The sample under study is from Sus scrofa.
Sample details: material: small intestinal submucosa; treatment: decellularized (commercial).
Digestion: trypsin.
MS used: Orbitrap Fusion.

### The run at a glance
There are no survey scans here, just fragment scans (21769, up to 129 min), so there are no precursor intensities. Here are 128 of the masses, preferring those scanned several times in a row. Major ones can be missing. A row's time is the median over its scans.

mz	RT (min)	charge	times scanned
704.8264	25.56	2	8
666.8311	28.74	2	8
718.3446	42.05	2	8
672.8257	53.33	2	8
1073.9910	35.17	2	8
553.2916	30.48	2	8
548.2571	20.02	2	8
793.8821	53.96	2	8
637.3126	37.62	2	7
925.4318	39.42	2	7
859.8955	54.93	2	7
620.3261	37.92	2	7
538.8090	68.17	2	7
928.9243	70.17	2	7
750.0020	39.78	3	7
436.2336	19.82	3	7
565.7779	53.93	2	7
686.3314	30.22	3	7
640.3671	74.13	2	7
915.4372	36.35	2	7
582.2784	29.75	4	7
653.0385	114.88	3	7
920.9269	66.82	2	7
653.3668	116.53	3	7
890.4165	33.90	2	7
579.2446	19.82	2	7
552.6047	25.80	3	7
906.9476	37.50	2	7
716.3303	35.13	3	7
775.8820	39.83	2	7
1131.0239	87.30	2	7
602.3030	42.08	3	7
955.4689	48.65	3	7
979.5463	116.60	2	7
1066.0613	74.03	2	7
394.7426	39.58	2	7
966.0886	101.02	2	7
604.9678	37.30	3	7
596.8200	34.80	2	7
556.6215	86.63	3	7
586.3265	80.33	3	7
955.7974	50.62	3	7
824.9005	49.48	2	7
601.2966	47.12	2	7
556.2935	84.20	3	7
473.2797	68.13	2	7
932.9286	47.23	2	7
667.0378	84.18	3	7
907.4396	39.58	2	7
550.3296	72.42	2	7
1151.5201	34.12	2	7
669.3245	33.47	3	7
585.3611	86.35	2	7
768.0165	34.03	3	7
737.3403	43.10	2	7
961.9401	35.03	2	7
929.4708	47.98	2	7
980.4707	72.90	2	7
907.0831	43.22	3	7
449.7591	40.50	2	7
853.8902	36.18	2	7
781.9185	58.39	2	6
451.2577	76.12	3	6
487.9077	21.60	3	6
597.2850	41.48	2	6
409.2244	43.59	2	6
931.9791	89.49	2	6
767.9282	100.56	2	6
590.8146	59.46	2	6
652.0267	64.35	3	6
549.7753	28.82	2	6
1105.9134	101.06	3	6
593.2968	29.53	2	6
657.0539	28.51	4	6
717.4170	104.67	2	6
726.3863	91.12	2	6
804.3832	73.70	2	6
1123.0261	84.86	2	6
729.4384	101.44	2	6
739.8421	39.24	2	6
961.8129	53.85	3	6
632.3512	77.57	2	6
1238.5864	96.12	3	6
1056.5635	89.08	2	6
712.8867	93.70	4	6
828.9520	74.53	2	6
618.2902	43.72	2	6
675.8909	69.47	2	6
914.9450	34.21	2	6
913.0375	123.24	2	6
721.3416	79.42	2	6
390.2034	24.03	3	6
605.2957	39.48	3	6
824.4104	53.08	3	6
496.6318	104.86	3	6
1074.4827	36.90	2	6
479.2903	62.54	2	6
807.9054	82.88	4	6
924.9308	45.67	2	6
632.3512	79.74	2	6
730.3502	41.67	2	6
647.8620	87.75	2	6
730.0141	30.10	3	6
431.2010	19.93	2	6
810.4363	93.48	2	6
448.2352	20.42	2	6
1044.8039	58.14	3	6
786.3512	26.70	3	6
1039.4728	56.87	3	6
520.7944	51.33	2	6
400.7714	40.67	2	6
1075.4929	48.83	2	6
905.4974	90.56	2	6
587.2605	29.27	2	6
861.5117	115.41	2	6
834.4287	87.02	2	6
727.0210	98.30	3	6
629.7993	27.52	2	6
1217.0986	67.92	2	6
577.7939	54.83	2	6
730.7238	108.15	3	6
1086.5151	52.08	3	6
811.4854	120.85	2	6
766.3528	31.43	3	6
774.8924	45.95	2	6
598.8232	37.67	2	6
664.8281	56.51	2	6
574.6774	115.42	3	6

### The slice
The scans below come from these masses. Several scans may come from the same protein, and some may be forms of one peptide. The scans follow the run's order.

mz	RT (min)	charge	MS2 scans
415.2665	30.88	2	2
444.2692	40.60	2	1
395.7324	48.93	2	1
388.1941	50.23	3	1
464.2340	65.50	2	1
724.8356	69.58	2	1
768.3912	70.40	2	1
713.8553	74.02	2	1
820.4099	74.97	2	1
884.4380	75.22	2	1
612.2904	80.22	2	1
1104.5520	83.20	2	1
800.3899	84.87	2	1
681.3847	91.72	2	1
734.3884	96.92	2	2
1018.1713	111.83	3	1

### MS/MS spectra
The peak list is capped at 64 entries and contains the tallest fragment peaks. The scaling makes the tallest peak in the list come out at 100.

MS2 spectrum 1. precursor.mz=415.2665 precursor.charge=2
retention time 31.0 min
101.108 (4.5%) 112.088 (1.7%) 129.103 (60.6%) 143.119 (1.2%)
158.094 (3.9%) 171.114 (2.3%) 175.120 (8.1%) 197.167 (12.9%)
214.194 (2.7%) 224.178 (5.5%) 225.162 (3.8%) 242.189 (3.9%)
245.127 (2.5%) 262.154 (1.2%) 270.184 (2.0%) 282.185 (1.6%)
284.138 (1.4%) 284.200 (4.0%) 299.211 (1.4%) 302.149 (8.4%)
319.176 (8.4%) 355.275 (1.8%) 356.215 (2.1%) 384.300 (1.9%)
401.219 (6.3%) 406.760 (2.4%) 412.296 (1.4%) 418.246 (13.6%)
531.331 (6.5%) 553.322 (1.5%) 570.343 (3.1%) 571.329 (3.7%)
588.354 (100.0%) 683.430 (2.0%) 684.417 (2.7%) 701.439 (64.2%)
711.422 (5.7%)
Explained peaks: 175.120 y1 +R; 262.154 y2 +S; 319.176 y3 +G; 418.246 y4 +V; 531.331 y5 +L; 588.354 y6 +G; 701.439 y7 +L; 242.189 b2 +KL; 299.211 b3 +G; 412.296 b4 +L; 158.094 y1-17; 245.127 y2-17; 302.149 y3-17; 401.219 y4-17; 570.343 y6-18; 571.329 y6-17; 683.430 y7-18; 684.417 y7-17; 224.178 b2-18; 225.162 b2-17; 282.185 b3-17; 101.108 a1; 214.194 a2; 384.300 a4; 406.760 p-17(2+); 143.119 int LG-28; 171.114 int LG; 270.184 int GLV; 284.200 int LGL; 112.088 imm R-17
Top candidate: KLGLVGSR 99%

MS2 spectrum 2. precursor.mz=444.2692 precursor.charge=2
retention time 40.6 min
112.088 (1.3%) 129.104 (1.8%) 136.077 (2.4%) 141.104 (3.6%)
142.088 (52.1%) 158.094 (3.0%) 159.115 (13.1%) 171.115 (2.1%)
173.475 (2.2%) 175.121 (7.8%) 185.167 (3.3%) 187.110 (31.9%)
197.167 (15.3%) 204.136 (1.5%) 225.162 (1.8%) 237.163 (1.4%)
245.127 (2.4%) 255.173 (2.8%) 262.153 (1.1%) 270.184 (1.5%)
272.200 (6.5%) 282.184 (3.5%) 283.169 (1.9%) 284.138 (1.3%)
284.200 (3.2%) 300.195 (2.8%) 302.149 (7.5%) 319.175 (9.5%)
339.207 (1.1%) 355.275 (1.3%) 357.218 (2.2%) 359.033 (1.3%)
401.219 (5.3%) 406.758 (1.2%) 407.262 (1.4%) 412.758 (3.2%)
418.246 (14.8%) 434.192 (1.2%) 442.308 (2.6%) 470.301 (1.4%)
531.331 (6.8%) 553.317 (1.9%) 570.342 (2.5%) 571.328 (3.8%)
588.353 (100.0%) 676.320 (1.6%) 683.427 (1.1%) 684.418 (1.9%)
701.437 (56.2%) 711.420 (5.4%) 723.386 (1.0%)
Compared with scan 1, this peptide measures about 58.01 Da heavier. Shared peaks include that scan's y1, y2, y3, y4, y5, y6 and y7. Moved by the same mass: scan 1's b2 to 300.195, b3 to 357.218, b4 to 470.301.
Explained peaks: 175.121 y1 +R; 262.153 y2 +S; 319.175 y3 +G; 418.246 y4 +V; 531.331 y5 +L; 588.353 y6 +G; 701.437 y7 +L; 300.195 b2 +K(cm)L; 357.218 b3 +G; 470.301 b4 +L; 158.094 y1-17; 245.127 y2-17; 302.149 y3-17; 401.219 y4-17; 570.342 y6-18; 571.328 y6-17; 683.427 y7-18; 282.184 b2-18; 283.169 b2-17; 339.207 b3-18; 159.115 a1; 272.200 a2; 442.308 a4; 171.115 int LG; 270.184 int GLV; 284.200 int LGL; 112.088 imm R-17
Top candidate: K(cm)LGLVGSR 75% / anything else 25%

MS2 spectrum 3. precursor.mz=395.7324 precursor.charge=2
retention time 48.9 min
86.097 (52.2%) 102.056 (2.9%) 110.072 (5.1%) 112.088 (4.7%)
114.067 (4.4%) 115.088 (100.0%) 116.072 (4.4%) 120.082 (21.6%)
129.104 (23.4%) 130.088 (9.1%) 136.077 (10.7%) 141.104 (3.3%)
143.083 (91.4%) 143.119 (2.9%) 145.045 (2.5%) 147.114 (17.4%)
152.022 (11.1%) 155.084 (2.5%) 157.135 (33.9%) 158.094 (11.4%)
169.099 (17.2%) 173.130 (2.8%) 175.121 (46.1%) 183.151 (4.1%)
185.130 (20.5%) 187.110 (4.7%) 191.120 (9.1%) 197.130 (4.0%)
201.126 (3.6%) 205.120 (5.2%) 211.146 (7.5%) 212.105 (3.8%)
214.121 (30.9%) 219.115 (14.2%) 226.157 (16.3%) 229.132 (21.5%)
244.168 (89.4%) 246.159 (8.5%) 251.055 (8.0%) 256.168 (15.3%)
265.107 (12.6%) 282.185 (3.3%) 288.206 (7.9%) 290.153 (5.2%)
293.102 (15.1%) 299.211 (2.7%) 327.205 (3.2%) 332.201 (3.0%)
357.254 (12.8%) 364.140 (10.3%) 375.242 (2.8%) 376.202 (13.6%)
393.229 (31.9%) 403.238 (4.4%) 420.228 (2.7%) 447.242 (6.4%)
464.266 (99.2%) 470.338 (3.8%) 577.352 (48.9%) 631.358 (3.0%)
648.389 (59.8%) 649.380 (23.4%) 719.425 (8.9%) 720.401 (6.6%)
Explained peaks: 175.121 y1 +R; 246.159 y2 +A; 393.229 y3 +F; 464.266 y4 +A; 577.352 y5 +L; 648.389 y6 +A; 719.425 y7 +A; 143.083 b2 +AA; 214.121 b3 +A; 327.205 b4 +L; 158.094 y1-17; 229.132 y2-17; 376.202 y3-17; 447.242 y4-17; 631.358 y6-17; 115.088 a2; 299.211 a4; 157.135 int AL-28; 185.130 int AL; 191.120 int AF-28; 219.115 int AF; 256.168 int AAL; 290.153 int AFA; 332.201 int LAF; 403.238 int ALAF; 86.097 imm L/I; 112.088 imm R-17; 120.082 imm F
Top candidate: AAALAFAR 99%

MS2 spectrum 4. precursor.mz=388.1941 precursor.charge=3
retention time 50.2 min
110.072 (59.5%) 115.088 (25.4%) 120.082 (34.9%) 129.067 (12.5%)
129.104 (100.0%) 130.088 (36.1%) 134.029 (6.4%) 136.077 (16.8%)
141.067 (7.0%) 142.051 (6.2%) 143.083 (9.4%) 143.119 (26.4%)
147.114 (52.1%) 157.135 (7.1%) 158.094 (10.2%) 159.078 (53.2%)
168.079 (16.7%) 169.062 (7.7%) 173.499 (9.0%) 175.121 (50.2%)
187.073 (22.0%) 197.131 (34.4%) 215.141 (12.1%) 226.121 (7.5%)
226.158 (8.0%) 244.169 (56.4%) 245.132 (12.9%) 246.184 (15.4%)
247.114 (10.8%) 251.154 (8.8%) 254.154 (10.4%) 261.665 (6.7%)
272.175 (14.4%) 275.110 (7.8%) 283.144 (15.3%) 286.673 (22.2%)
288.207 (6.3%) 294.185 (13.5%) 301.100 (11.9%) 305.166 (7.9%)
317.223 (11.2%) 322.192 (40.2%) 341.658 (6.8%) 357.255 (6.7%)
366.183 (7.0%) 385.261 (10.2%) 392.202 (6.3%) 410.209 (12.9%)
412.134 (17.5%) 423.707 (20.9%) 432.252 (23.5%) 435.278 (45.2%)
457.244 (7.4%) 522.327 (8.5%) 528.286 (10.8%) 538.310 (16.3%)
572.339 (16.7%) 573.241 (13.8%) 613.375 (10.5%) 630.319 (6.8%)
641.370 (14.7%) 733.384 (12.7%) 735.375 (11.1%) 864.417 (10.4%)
Explained peaks: 175.121 y1 +R; 322.192 y2 +F; 435.278 y3 +L; 572.339 y4 +H; 286.673 y4(2+); 735.375 y5 +M(diox); 864.417 y6 +E; 305.166 y2-17; 423.707 y6-18(2+); 168.079 b2-18; 169.062 b2-17; 410.209 b4-18; 573.241 b5-18; 158.094 a2; 110.072 imm H; 120.082 imm F
Top candidate: QGIEM(diox)HLFR 90%

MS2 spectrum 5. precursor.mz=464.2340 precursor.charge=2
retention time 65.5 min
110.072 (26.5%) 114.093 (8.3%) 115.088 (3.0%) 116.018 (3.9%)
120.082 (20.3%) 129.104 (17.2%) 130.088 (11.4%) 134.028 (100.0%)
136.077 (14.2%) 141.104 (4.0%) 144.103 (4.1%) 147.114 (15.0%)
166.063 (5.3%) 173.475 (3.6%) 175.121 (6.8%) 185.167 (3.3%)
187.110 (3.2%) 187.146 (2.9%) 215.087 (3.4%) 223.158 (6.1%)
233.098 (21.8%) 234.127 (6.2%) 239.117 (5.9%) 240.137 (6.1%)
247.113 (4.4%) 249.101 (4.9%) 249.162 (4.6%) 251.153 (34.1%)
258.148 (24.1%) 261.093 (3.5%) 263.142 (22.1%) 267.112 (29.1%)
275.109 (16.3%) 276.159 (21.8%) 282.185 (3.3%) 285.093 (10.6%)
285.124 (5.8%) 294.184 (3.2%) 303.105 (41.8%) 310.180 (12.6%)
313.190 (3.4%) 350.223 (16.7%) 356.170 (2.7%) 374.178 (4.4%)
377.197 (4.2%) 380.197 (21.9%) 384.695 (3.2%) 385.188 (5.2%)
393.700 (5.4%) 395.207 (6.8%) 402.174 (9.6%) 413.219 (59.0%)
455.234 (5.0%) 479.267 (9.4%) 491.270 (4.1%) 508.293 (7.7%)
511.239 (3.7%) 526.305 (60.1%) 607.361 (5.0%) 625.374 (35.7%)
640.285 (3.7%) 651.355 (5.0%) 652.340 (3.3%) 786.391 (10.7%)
Explained peaks: 147.114 y1 +K; 276.159 y2 +E; 413.219 y3 +H; 526.305 y4 +L; 625.374 y5 +V; 313.190 y5(2+); 786.391 y6 +C(cm); 393.700 y6(2+); 303.105 b2 +(fo)-LC(cm); 402.174 b3 +V; 129.104 y1-18; 130.088 y1-17; 258.148 y2-18; 395.207 y3-18; 508.293 y4-18; 607.361 y5-18; 384.695 y6-18(2+); 385.188 y6-17(2+); 285.093 b2-18; 114.093 a1; 275.109 a2; 374.178 a3; 455.234 p-18(2+); 223.158 int LH-28; 233.098 int C(cm)V-28; 239.117 int HE-28; 249.101 int HE-18; 251.153 int LH; 261.093 int C(cm)V; 267.112 int HE; 350.223 int VLH; 380.197 int LHE; 479.267 int VLHE; 511.239 int C(cm)VLH; 110.072 imm H
Top candidate: (fo)-LC(cm)VLHEK 90%

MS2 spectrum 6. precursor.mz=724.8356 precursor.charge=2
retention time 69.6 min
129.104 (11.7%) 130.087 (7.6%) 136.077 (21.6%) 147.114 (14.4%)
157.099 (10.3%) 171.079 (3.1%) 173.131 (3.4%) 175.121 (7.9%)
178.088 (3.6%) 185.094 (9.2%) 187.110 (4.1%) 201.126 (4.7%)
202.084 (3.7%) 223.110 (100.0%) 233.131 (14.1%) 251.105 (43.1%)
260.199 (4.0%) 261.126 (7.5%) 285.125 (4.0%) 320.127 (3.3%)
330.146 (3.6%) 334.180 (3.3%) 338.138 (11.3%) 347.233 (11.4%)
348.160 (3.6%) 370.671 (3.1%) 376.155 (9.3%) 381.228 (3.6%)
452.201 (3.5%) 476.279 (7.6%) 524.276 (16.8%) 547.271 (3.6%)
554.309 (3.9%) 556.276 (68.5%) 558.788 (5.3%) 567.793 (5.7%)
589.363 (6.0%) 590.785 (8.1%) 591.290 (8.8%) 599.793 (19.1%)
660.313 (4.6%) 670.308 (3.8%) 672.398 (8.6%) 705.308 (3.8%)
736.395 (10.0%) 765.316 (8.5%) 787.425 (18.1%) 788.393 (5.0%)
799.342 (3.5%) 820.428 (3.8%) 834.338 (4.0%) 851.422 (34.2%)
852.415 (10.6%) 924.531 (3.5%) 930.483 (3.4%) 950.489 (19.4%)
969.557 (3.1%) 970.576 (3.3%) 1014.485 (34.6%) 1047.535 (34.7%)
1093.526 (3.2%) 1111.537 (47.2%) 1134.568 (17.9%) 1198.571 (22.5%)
Explained peaks: 147.114 y1 +K; 260.199 y2 +I; 347.233 y3 +S; 476.279 y4 +E; 589.363 y5 +L; 736.395 y6 +M(ox); 851.422 y7 +D; 1014.485 y8 +Y; 1111.537 y9 +P; 556.276 y9(2+); 1198.571 y10 +S; 599.793 y10(2+); 251.105 b2 +SY; 338.138 b3 +S; 129.104 y1-18; 130.087 y1-17; 672.398 y6-64; 787.425 y7-64; 950.489 y8-64; 1093.526 y9-18; 524.276 y9-64(2+); 547.271 y9-18(2+); 567.793 y10-64(2+); 590.785 y10-18(2+); 320.127 b3-18; 223.110 a2; 157.099 int SP-28; 173.131 int SI-28; 185.094 int SP; 201.126 int SI; 233.131 int PY-28; 261.126 int PY; 330.146 int YSP-18; 348.160 int YSP; 376.155 int PYD; 765.316 int PYDM(ox)LE; 136.077 imm Y; 591.290 y10-18(2+)+i
Top candidate: SYSPYDM(ox)LESIK 99%

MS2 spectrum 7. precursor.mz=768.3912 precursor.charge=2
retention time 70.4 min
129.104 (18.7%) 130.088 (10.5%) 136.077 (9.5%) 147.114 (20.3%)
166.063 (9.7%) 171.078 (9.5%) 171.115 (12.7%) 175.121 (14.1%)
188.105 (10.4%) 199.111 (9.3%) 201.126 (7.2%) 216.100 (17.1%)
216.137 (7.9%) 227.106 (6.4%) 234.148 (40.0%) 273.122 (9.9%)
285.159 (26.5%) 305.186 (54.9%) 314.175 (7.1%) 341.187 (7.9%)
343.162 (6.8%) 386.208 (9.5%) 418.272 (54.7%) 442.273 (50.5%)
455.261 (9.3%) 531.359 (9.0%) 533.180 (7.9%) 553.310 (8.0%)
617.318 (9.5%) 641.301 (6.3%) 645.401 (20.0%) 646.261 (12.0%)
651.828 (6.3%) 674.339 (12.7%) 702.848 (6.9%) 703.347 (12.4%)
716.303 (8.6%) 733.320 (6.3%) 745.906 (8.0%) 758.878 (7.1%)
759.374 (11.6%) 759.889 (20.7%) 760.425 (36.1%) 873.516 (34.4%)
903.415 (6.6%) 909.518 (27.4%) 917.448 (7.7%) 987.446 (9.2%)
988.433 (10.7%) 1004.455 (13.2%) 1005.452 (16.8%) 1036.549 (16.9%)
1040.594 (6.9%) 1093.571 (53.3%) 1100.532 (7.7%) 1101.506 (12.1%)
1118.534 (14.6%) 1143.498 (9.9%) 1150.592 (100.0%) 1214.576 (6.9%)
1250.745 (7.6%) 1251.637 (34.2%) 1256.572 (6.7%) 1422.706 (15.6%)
Explained peaks: 147.114 y1 +K; 234.148 y2 +S; 305.186 y3 +A; 418.272 y4 +L; 531.359 y5 +I; 645.401 y6 +N; 760.425 y7 +D; 873.516 y8 +L; 1036.549 y9 +M(diox); 1093.571 y10 +G; 1150.592 y11 +G; 1251.637 y12 +T; 1422.706 y14 +GN; 171.115 b2 +IG; 285.159 b3 +N; 386.208 b4 +T; 1005.452 b10; 1118.534 b11 +I; 129.104 y1-18; 130.088 y1-17; 216.137 y2-18; 617.318 y12-18(2+); 674.339 y13-18(2+); 702.848 y14-18(2+); 703.347 y14-17(2+); 646.261 b7-17; 1101.506 b11-17; 759.889 p-17(2+); 188.105 int NT-28; 216.100 int NT; 273.122 int GNT
Top candidate: IGNTGGM(diox)LDNILASK 90%

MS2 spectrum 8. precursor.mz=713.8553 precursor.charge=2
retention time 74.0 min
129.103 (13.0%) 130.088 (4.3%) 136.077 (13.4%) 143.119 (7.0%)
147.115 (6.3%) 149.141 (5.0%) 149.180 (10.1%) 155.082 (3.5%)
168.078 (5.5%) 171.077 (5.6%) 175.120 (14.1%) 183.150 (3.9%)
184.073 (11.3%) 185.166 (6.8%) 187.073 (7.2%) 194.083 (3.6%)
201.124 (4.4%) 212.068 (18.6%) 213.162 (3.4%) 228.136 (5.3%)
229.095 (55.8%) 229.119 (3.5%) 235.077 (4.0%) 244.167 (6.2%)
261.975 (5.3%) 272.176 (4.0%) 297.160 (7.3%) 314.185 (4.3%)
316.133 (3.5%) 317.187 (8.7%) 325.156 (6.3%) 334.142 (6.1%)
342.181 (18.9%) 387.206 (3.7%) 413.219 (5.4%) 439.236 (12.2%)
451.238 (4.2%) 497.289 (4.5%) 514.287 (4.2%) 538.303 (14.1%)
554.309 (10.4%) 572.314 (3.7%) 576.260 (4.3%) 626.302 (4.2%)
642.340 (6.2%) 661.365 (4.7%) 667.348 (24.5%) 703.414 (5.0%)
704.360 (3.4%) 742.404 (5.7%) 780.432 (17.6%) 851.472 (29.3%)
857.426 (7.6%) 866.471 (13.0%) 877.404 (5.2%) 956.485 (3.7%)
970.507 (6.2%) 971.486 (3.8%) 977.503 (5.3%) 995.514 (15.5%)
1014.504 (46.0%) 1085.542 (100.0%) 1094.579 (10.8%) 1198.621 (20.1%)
Explained peaks: 175.120 y1 +R; 439.236 y3 +TY; 538.303 y4 +V; 667.348 y5 +E; 780.432 y6 +L; 851.472 y7 +A; 1014.504 y8 +M(diox); 1085.542 y9 +A; 1198.621 y10 +I; 229.095 b2 +NN; 342.181 b3 +I; 413.219 b4 +A; 212.068 b2-17; 325.156 b3-17; 314.185 a3; 201.124 int VT; 228.136 int NI; 229.119 int EV; 235.077 int AM(diox); 136.077 imm Y
Top candidate: NNIAM(diox)ALEVTYR 90%

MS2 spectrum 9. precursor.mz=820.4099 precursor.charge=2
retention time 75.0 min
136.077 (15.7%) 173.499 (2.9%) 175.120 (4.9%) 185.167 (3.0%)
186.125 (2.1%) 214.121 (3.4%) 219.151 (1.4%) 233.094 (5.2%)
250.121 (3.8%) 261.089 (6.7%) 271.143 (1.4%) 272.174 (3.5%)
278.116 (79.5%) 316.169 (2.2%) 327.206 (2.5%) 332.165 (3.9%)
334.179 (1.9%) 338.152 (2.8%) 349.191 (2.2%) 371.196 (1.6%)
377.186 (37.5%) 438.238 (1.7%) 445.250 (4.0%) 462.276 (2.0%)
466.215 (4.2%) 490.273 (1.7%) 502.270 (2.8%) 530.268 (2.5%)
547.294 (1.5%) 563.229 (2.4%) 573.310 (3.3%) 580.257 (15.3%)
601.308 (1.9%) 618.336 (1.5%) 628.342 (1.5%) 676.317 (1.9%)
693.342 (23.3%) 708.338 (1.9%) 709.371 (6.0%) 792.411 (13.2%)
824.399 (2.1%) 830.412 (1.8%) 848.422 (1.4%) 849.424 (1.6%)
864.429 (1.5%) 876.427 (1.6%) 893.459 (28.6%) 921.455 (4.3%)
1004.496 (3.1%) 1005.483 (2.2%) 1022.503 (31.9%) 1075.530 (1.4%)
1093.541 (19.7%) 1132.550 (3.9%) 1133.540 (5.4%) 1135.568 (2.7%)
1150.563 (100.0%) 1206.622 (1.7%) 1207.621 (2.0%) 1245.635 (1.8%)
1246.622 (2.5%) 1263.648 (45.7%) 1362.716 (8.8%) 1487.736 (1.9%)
Explained peaks: 175.120 y1 +R; 338.152 y2 +M(diox); 466.215 y3 +Q; 580.257 y4 +N; 693.342 y5 +L; 792.411 y6 +V; 893.459 y7 +T; 1022.503 y8 +E; 1093.541 y9 +A; 1150.563 y10 +G; 1263.648 y11 +L; 1362.716 y12 +V; 278.116 b2 +YN; 377.186 b3 +V; 490.273 b4 +L; 547.294 b5 +G; 618.336 b6 +A; 848.422 b8 +ET; 563.229 y4-17; 676.317 y5-17; 876.427 y7-17; 1004.496 y8-18; 1005.483 y8-17; 1075.530 y9-18; 1132.550 y10-18; 1133.540 y10-17; 1245.635 y11-18; 1246.622 y11-17; 261.089 b2-17; 530.268 b5-17; 601.308 b6-17; 830.412 b8-18; 250.121 a2; 349.191 a3; 462.276 a4; 186.125 int NV-28; 214.121 int NV; 327.206 int NVL; 371.196 int LGAE; 136.077 imm Y
Top candidate: YNVLGAETVLNQM(diox)R 90%

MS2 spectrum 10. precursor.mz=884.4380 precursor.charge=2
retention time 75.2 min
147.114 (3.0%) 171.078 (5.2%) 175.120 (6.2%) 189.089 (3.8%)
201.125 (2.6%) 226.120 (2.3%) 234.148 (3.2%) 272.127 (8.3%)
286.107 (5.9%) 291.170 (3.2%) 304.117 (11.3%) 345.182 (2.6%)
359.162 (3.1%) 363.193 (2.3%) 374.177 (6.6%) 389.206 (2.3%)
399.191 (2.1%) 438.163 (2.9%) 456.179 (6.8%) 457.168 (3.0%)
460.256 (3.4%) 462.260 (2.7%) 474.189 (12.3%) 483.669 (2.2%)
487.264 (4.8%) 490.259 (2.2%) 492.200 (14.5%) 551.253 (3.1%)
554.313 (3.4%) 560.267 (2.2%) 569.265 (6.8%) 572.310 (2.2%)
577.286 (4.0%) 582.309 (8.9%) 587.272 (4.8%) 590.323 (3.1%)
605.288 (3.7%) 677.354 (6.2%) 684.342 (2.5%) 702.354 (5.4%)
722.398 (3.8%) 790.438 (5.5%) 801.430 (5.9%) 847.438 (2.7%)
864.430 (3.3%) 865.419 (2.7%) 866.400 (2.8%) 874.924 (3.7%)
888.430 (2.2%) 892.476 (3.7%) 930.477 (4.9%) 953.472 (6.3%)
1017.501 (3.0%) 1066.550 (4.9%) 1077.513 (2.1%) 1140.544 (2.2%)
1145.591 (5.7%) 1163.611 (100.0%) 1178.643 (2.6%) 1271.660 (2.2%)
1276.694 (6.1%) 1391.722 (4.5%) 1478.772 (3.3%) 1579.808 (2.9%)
Explained peaks: 147.114 y1 +K; 234.148 y2 +S; 363.193 y3 +E; 462.260 y4 +V; 590.323 y5 +Q; 677.354 y6 +S; 790.438 y7 +L; 953.472 y8 +M(diox); 1066.550 y9 +L; 1163.611 y10 +P; 582.309 y10(2+); 1276.694 y11 +I; 1391.722 y12 +D; 1579.808 y14 +TS; 189.089 b2 +ST; 492.200 b5 +TSD; 605.288 b6 +I; 345.182 y3-18; 572.310 y5-18; 1145.591 y10-18; 171.078 b2-18; 272.127 b3-18; 359.162 b4-18; 474.189 b5-18; 587.272 b6-18; 577.286 a6; 201.125 int LS; 286.107 int TSD-18; 304.117 int TSD; 374.177 int PLM(diox); 487.264 int IPLM(diox); 702.354 int PLM(diox)LSQ
Top candidate: STTSDIPLM(diox)LSQVESK 90%

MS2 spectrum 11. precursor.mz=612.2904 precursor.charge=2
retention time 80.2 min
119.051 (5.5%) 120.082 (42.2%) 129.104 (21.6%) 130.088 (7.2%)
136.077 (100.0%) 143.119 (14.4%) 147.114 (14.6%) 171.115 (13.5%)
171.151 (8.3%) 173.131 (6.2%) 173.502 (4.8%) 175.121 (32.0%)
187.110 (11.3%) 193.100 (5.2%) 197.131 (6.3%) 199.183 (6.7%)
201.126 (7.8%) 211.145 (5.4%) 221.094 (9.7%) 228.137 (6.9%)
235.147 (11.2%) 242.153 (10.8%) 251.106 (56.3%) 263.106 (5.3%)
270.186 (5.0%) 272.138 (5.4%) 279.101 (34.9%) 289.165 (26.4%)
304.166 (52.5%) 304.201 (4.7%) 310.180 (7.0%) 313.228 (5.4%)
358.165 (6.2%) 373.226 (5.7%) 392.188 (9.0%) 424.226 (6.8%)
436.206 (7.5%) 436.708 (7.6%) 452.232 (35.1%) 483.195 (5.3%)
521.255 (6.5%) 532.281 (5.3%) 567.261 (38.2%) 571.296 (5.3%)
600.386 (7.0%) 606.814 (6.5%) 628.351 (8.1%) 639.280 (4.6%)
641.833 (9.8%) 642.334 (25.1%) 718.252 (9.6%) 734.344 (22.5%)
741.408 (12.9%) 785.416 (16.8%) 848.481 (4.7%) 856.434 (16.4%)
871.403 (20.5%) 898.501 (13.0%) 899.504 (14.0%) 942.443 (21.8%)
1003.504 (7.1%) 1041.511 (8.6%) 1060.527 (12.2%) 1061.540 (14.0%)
Explained peaks: 147.114 y1 +K; 310.180 y2 +Y; 424.226 y3 +N; 571.296 y4 +F; 642.334 y5 +A; 741.408 y6 +V; 856.434 y7 +D; 1003.504 y8 +F; 1060.527 y9 +G; 221.094 b2 +YG; 483.195 b4 +FD; 129.104 y1-18; 130.088 y1-17; 193.100 a2; 120.082 imm F; 136.077 imm Y
Top candidate: YGFDVAFNYK 99%

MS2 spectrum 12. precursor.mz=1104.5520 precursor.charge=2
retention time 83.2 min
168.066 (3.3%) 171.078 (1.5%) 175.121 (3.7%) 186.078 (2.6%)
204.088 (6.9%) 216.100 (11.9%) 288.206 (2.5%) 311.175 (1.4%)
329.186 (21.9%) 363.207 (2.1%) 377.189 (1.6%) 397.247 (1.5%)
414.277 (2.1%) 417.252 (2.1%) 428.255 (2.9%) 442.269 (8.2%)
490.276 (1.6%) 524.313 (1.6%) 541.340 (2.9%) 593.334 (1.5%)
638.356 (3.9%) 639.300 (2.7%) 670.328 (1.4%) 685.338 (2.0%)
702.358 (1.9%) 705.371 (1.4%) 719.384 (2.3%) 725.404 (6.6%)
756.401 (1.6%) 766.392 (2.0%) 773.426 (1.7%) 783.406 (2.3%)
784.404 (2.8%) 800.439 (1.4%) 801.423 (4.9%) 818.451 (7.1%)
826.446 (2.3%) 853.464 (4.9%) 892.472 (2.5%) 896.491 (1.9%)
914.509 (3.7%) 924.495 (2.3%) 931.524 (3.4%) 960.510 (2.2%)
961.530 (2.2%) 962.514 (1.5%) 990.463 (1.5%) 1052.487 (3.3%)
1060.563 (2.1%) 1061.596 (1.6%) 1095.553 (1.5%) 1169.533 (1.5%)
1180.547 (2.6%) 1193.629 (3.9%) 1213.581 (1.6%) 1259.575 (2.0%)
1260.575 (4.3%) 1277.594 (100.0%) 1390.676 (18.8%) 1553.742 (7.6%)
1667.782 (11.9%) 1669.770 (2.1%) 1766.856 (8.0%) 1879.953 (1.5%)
Explained peaks: 175.121 y1 +R; 288.206 y2 +L; 417.252 y3 +E; 1052.487 y8; 1180.547 y9 +Q; 1277.594 y10 +P; 639.300 y10(2+); 1390.676 y11 +L; 1553.742 y12 +Y; 1667.782 y13 +N; 1766.856 y14 +V; 1879.953 y15 +I; 216.100 b2 +TN; 329.186 b3 +L; 442.269 b4 +I; 541.340 b5 +V; 818.451 b7 +NY; 931.524 b8 +L; 1259.575 y10-18; 1260.575 y10-17; 311.175 b3-18; 524.313 b5-17; 638.356 b6-17; 800.439 b7-18; 801.423 b7-17; 914.509 b8-17; 414.277 a4; 1095.553 p-18(2+); 377.189 int VNY
Top candidate: TNLIVNYLPQNM(diox)TQEELR 85% / anything else 15%

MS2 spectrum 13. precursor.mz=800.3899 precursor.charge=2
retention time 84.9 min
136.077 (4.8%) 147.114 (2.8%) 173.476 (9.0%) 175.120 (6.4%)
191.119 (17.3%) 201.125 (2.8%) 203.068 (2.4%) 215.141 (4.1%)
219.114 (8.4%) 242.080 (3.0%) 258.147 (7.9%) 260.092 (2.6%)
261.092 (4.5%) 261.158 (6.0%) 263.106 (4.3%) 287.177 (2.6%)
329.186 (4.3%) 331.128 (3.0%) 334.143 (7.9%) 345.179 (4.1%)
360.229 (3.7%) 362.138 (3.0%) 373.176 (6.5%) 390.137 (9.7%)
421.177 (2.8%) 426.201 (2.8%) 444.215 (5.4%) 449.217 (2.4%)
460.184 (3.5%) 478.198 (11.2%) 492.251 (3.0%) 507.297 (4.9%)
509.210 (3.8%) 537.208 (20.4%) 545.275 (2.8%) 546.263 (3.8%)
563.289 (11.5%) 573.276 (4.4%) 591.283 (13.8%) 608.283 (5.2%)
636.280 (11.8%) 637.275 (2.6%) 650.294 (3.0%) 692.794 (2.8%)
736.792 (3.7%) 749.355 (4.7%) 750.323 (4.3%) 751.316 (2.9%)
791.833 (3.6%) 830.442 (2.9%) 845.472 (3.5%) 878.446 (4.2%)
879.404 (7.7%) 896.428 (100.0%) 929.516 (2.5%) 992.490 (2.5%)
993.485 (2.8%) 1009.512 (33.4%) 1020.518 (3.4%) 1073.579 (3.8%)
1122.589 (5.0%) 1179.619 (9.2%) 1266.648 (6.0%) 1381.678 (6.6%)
Explained peaks: 147.114 y1 +K; 261.158 y2 +N; 360.229 y3 +V; 507.297 y4 +F; 896.428 y7 +PM(diox)E; 1009.512 y8 +I; 1122.589 y9 +I; 1179.619 y10 +G; 1266.648 y11 +S; 1381.678 y12 +D; 219.114 b2 +AF; 334.143 b3 +D; 421.177 b4 +S; 478.198 b5 +G; 591.283 b6 +I; 879.404 y7-17; 992.490 y8-17; 460.184 b5-18; 573.276 b6-18; 191.119 a2; 563.289 a6; 203.068 int DS; 242.080 int DSG-18; 258.147 int SGI; 260.092 int DSG; 261.092 int PM(diox); 263.106 int FD; 373.176 int DSGI; 390.137 int PM(diox)E; 537.208 int PM(diox)EF; 636.280 int PM(diox)EFV; 750.323 int PM(diox)EFVN; 993.485 y8-17+i
Top candidate: AFDSGIIPM(diox)EFVNK 85% / anything else 15%

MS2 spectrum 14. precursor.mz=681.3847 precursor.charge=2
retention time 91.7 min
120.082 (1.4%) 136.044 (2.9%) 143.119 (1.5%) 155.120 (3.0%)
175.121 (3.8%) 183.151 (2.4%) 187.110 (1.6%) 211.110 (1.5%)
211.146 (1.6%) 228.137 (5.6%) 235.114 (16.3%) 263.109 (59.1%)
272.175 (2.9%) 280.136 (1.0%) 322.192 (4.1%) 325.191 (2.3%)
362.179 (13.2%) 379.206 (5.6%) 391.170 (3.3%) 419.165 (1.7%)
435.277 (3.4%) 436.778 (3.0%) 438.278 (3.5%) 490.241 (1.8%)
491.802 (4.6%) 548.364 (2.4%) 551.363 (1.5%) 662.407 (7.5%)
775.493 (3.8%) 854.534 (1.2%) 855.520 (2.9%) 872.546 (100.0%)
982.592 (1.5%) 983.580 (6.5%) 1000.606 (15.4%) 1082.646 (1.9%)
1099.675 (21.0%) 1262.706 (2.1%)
Explained peaks: 175.121 y1 +R; 322.192 y2 +F; 435.277 y3 +I; 548.364 y4 +L; 662.407 y5 +N; 775.493 y6 +I; 872.546 y7 +P; 436.778 y7(2+); 1000.606 y8 +Q; 1099.675 y9 +V; 1262.706 y10 +M(diox); 263.109 b2 +VM(diox); 362.179 b3 +V; 490.241 b4 +Q; 855.520 y7-17; 983.580 y8-17; 1082.646 y9-17; 235.114 a2; 183.151 int PI-28; 211.146 int PI; 228.137 int VQ; 325.191 int VQP; 391.170 int M(diox)VQ; 438.278 int VQPI; 551.363 int PINLI; 120.082 imm F
Top candidate: VM(diox)VQPINLIFR 90%

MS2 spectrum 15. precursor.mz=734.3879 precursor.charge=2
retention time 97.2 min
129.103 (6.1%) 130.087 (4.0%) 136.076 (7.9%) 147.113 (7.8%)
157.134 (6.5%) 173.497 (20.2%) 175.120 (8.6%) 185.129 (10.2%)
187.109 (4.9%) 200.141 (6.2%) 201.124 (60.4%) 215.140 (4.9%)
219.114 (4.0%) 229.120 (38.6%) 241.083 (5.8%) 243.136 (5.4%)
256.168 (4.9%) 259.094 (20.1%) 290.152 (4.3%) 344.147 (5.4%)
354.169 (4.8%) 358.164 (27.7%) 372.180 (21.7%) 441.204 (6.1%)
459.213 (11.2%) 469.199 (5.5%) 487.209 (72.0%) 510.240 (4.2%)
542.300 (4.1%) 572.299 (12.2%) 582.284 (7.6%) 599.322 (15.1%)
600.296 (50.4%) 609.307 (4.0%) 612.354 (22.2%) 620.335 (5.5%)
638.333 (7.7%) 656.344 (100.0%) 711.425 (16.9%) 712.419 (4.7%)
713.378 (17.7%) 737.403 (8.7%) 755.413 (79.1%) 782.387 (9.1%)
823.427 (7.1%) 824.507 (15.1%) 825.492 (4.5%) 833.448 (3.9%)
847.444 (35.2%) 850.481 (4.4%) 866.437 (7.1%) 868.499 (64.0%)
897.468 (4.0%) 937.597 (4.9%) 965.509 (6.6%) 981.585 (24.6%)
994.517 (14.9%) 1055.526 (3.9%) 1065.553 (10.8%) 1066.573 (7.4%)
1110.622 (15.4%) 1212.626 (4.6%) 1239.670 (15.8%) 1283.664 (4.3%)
Explained peaks: 175.120 y1 +R; 847.444 y7; 994.517 y8 +F; 1065.553 y9 +A; 1212.626 y10 +F; 1283.664 y11 +A; 185.129 b2 +LA; 256.168 b3 +A; 157.134 a2
Top candidate: LAAFAFPGEM(diox)LLR 35% / anything else 65%

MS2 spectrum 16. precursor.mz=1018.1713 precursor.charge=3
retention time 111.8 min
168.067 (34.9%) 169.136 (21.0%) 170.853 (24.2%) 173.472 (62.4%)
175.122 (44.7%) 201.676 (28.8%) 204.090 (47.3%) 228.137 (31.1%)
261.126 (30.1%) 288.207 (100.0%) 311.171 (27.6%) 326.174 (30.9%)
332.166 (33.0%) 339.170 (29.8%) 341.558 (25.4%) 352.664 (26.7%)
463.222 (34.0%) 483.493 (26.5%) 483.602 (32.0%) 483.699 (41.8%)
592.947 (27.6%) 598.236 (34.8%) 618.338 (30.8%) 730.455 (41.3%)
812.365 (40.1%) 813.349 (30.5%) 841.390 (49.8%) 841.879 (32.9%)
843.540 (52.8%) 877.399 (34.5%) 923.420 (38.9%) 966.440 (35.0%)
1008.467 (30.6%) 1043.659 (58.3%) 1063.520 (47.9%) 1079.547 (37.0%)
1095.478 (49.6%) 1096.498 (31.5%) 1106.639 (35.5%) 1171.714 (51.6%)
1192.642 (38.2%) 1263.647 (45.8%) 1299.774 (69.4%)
Explained peaks: 175.122 y1 +R; 288.207 y2 +L; 730.455 y6; 843.540 y7 +L; 1043.659 y9 +SL; 1171.714 y10 +Q; 1299.774 y12 +GA; 261.126 b2 +M(ox)I; 332.166 b3 +A; 966.440 b8; 1095.478 b9 +E; 463.222 int ALYD
Top candidate: M(ox)IALYDNEEVGSESAQGAQSLLTELVLR 90%

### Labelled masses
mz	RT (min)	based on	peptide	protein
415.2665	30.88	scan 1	KLGLVGSR	ALB
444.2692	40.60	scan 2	K(cm)LGLVGSR (uncertain)	ALB, if the peptide is right
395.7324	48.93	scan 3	AAALAFAR	BDH2
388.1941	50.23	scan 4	QGIEM(diox)HLFR	Beta-2-syntrophin (A0A8D1PL56)
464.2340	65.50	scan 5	(fo)-LC(cm)VLHEK	ALB
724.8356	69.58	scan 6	SYSPYDM(ox)LESIK	ANXA2
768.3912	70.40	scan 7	IGNTGGM(diox)LDNILASK	ACLY
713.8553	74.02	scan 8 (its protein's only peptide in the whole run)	NNIAM(diox)ALEVTYR	ATP synthase subunit b (A0A4X1TA12) (rests on one peptide)
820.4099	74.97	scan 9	YNVLGAETVLNQM(diox)R	Heterogeneous nuclear ribonucleoprotein U-like protein 2 (A0A4X1VK55)
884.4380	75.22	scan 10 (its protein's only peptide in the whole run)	STTSDIPLM(diox)LSQVESK	Family with sequence similarity 98 member B (A0A4X1UNC7) (rests on one peptide)
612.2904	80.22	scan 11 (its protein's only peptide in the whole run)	YGFDVAFNYK	PTGR1 (rests on one peptide)
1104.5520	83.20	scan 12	TNLIVNYLPQNM(diox)TQEELR	ELAVL1
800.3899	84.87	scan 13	AFDSGIIPM(diox)EFVNK	ACLY
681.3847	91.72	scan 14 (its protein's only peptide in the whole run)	VM(diox)VQPINLIFR	SNRPE (rests on one peptide)
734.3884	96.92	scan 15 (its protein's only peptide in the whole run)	LAAFAFPGEM(diox)LLR (only a guess)	SLC1A5, if the peptide is right (rests on one peptide)
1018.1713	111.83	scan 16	M(ox)IALYDNEEVGSESAQGAQSLLTELVLR	DNPEP

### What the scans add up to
- Scans 1 and 5: 2 peptides of Albumin (ALB, P08835). These scans cover residues 452-459 and 483-489 of its 607 residues. Scan 2 may belong here too.
- Scans 7 and 13: 2 peptides of ATP-citrate synthase (ACLY, A0A8D1NP22). These scans cover residues 665-679 and 978-991 of its 1130 residues.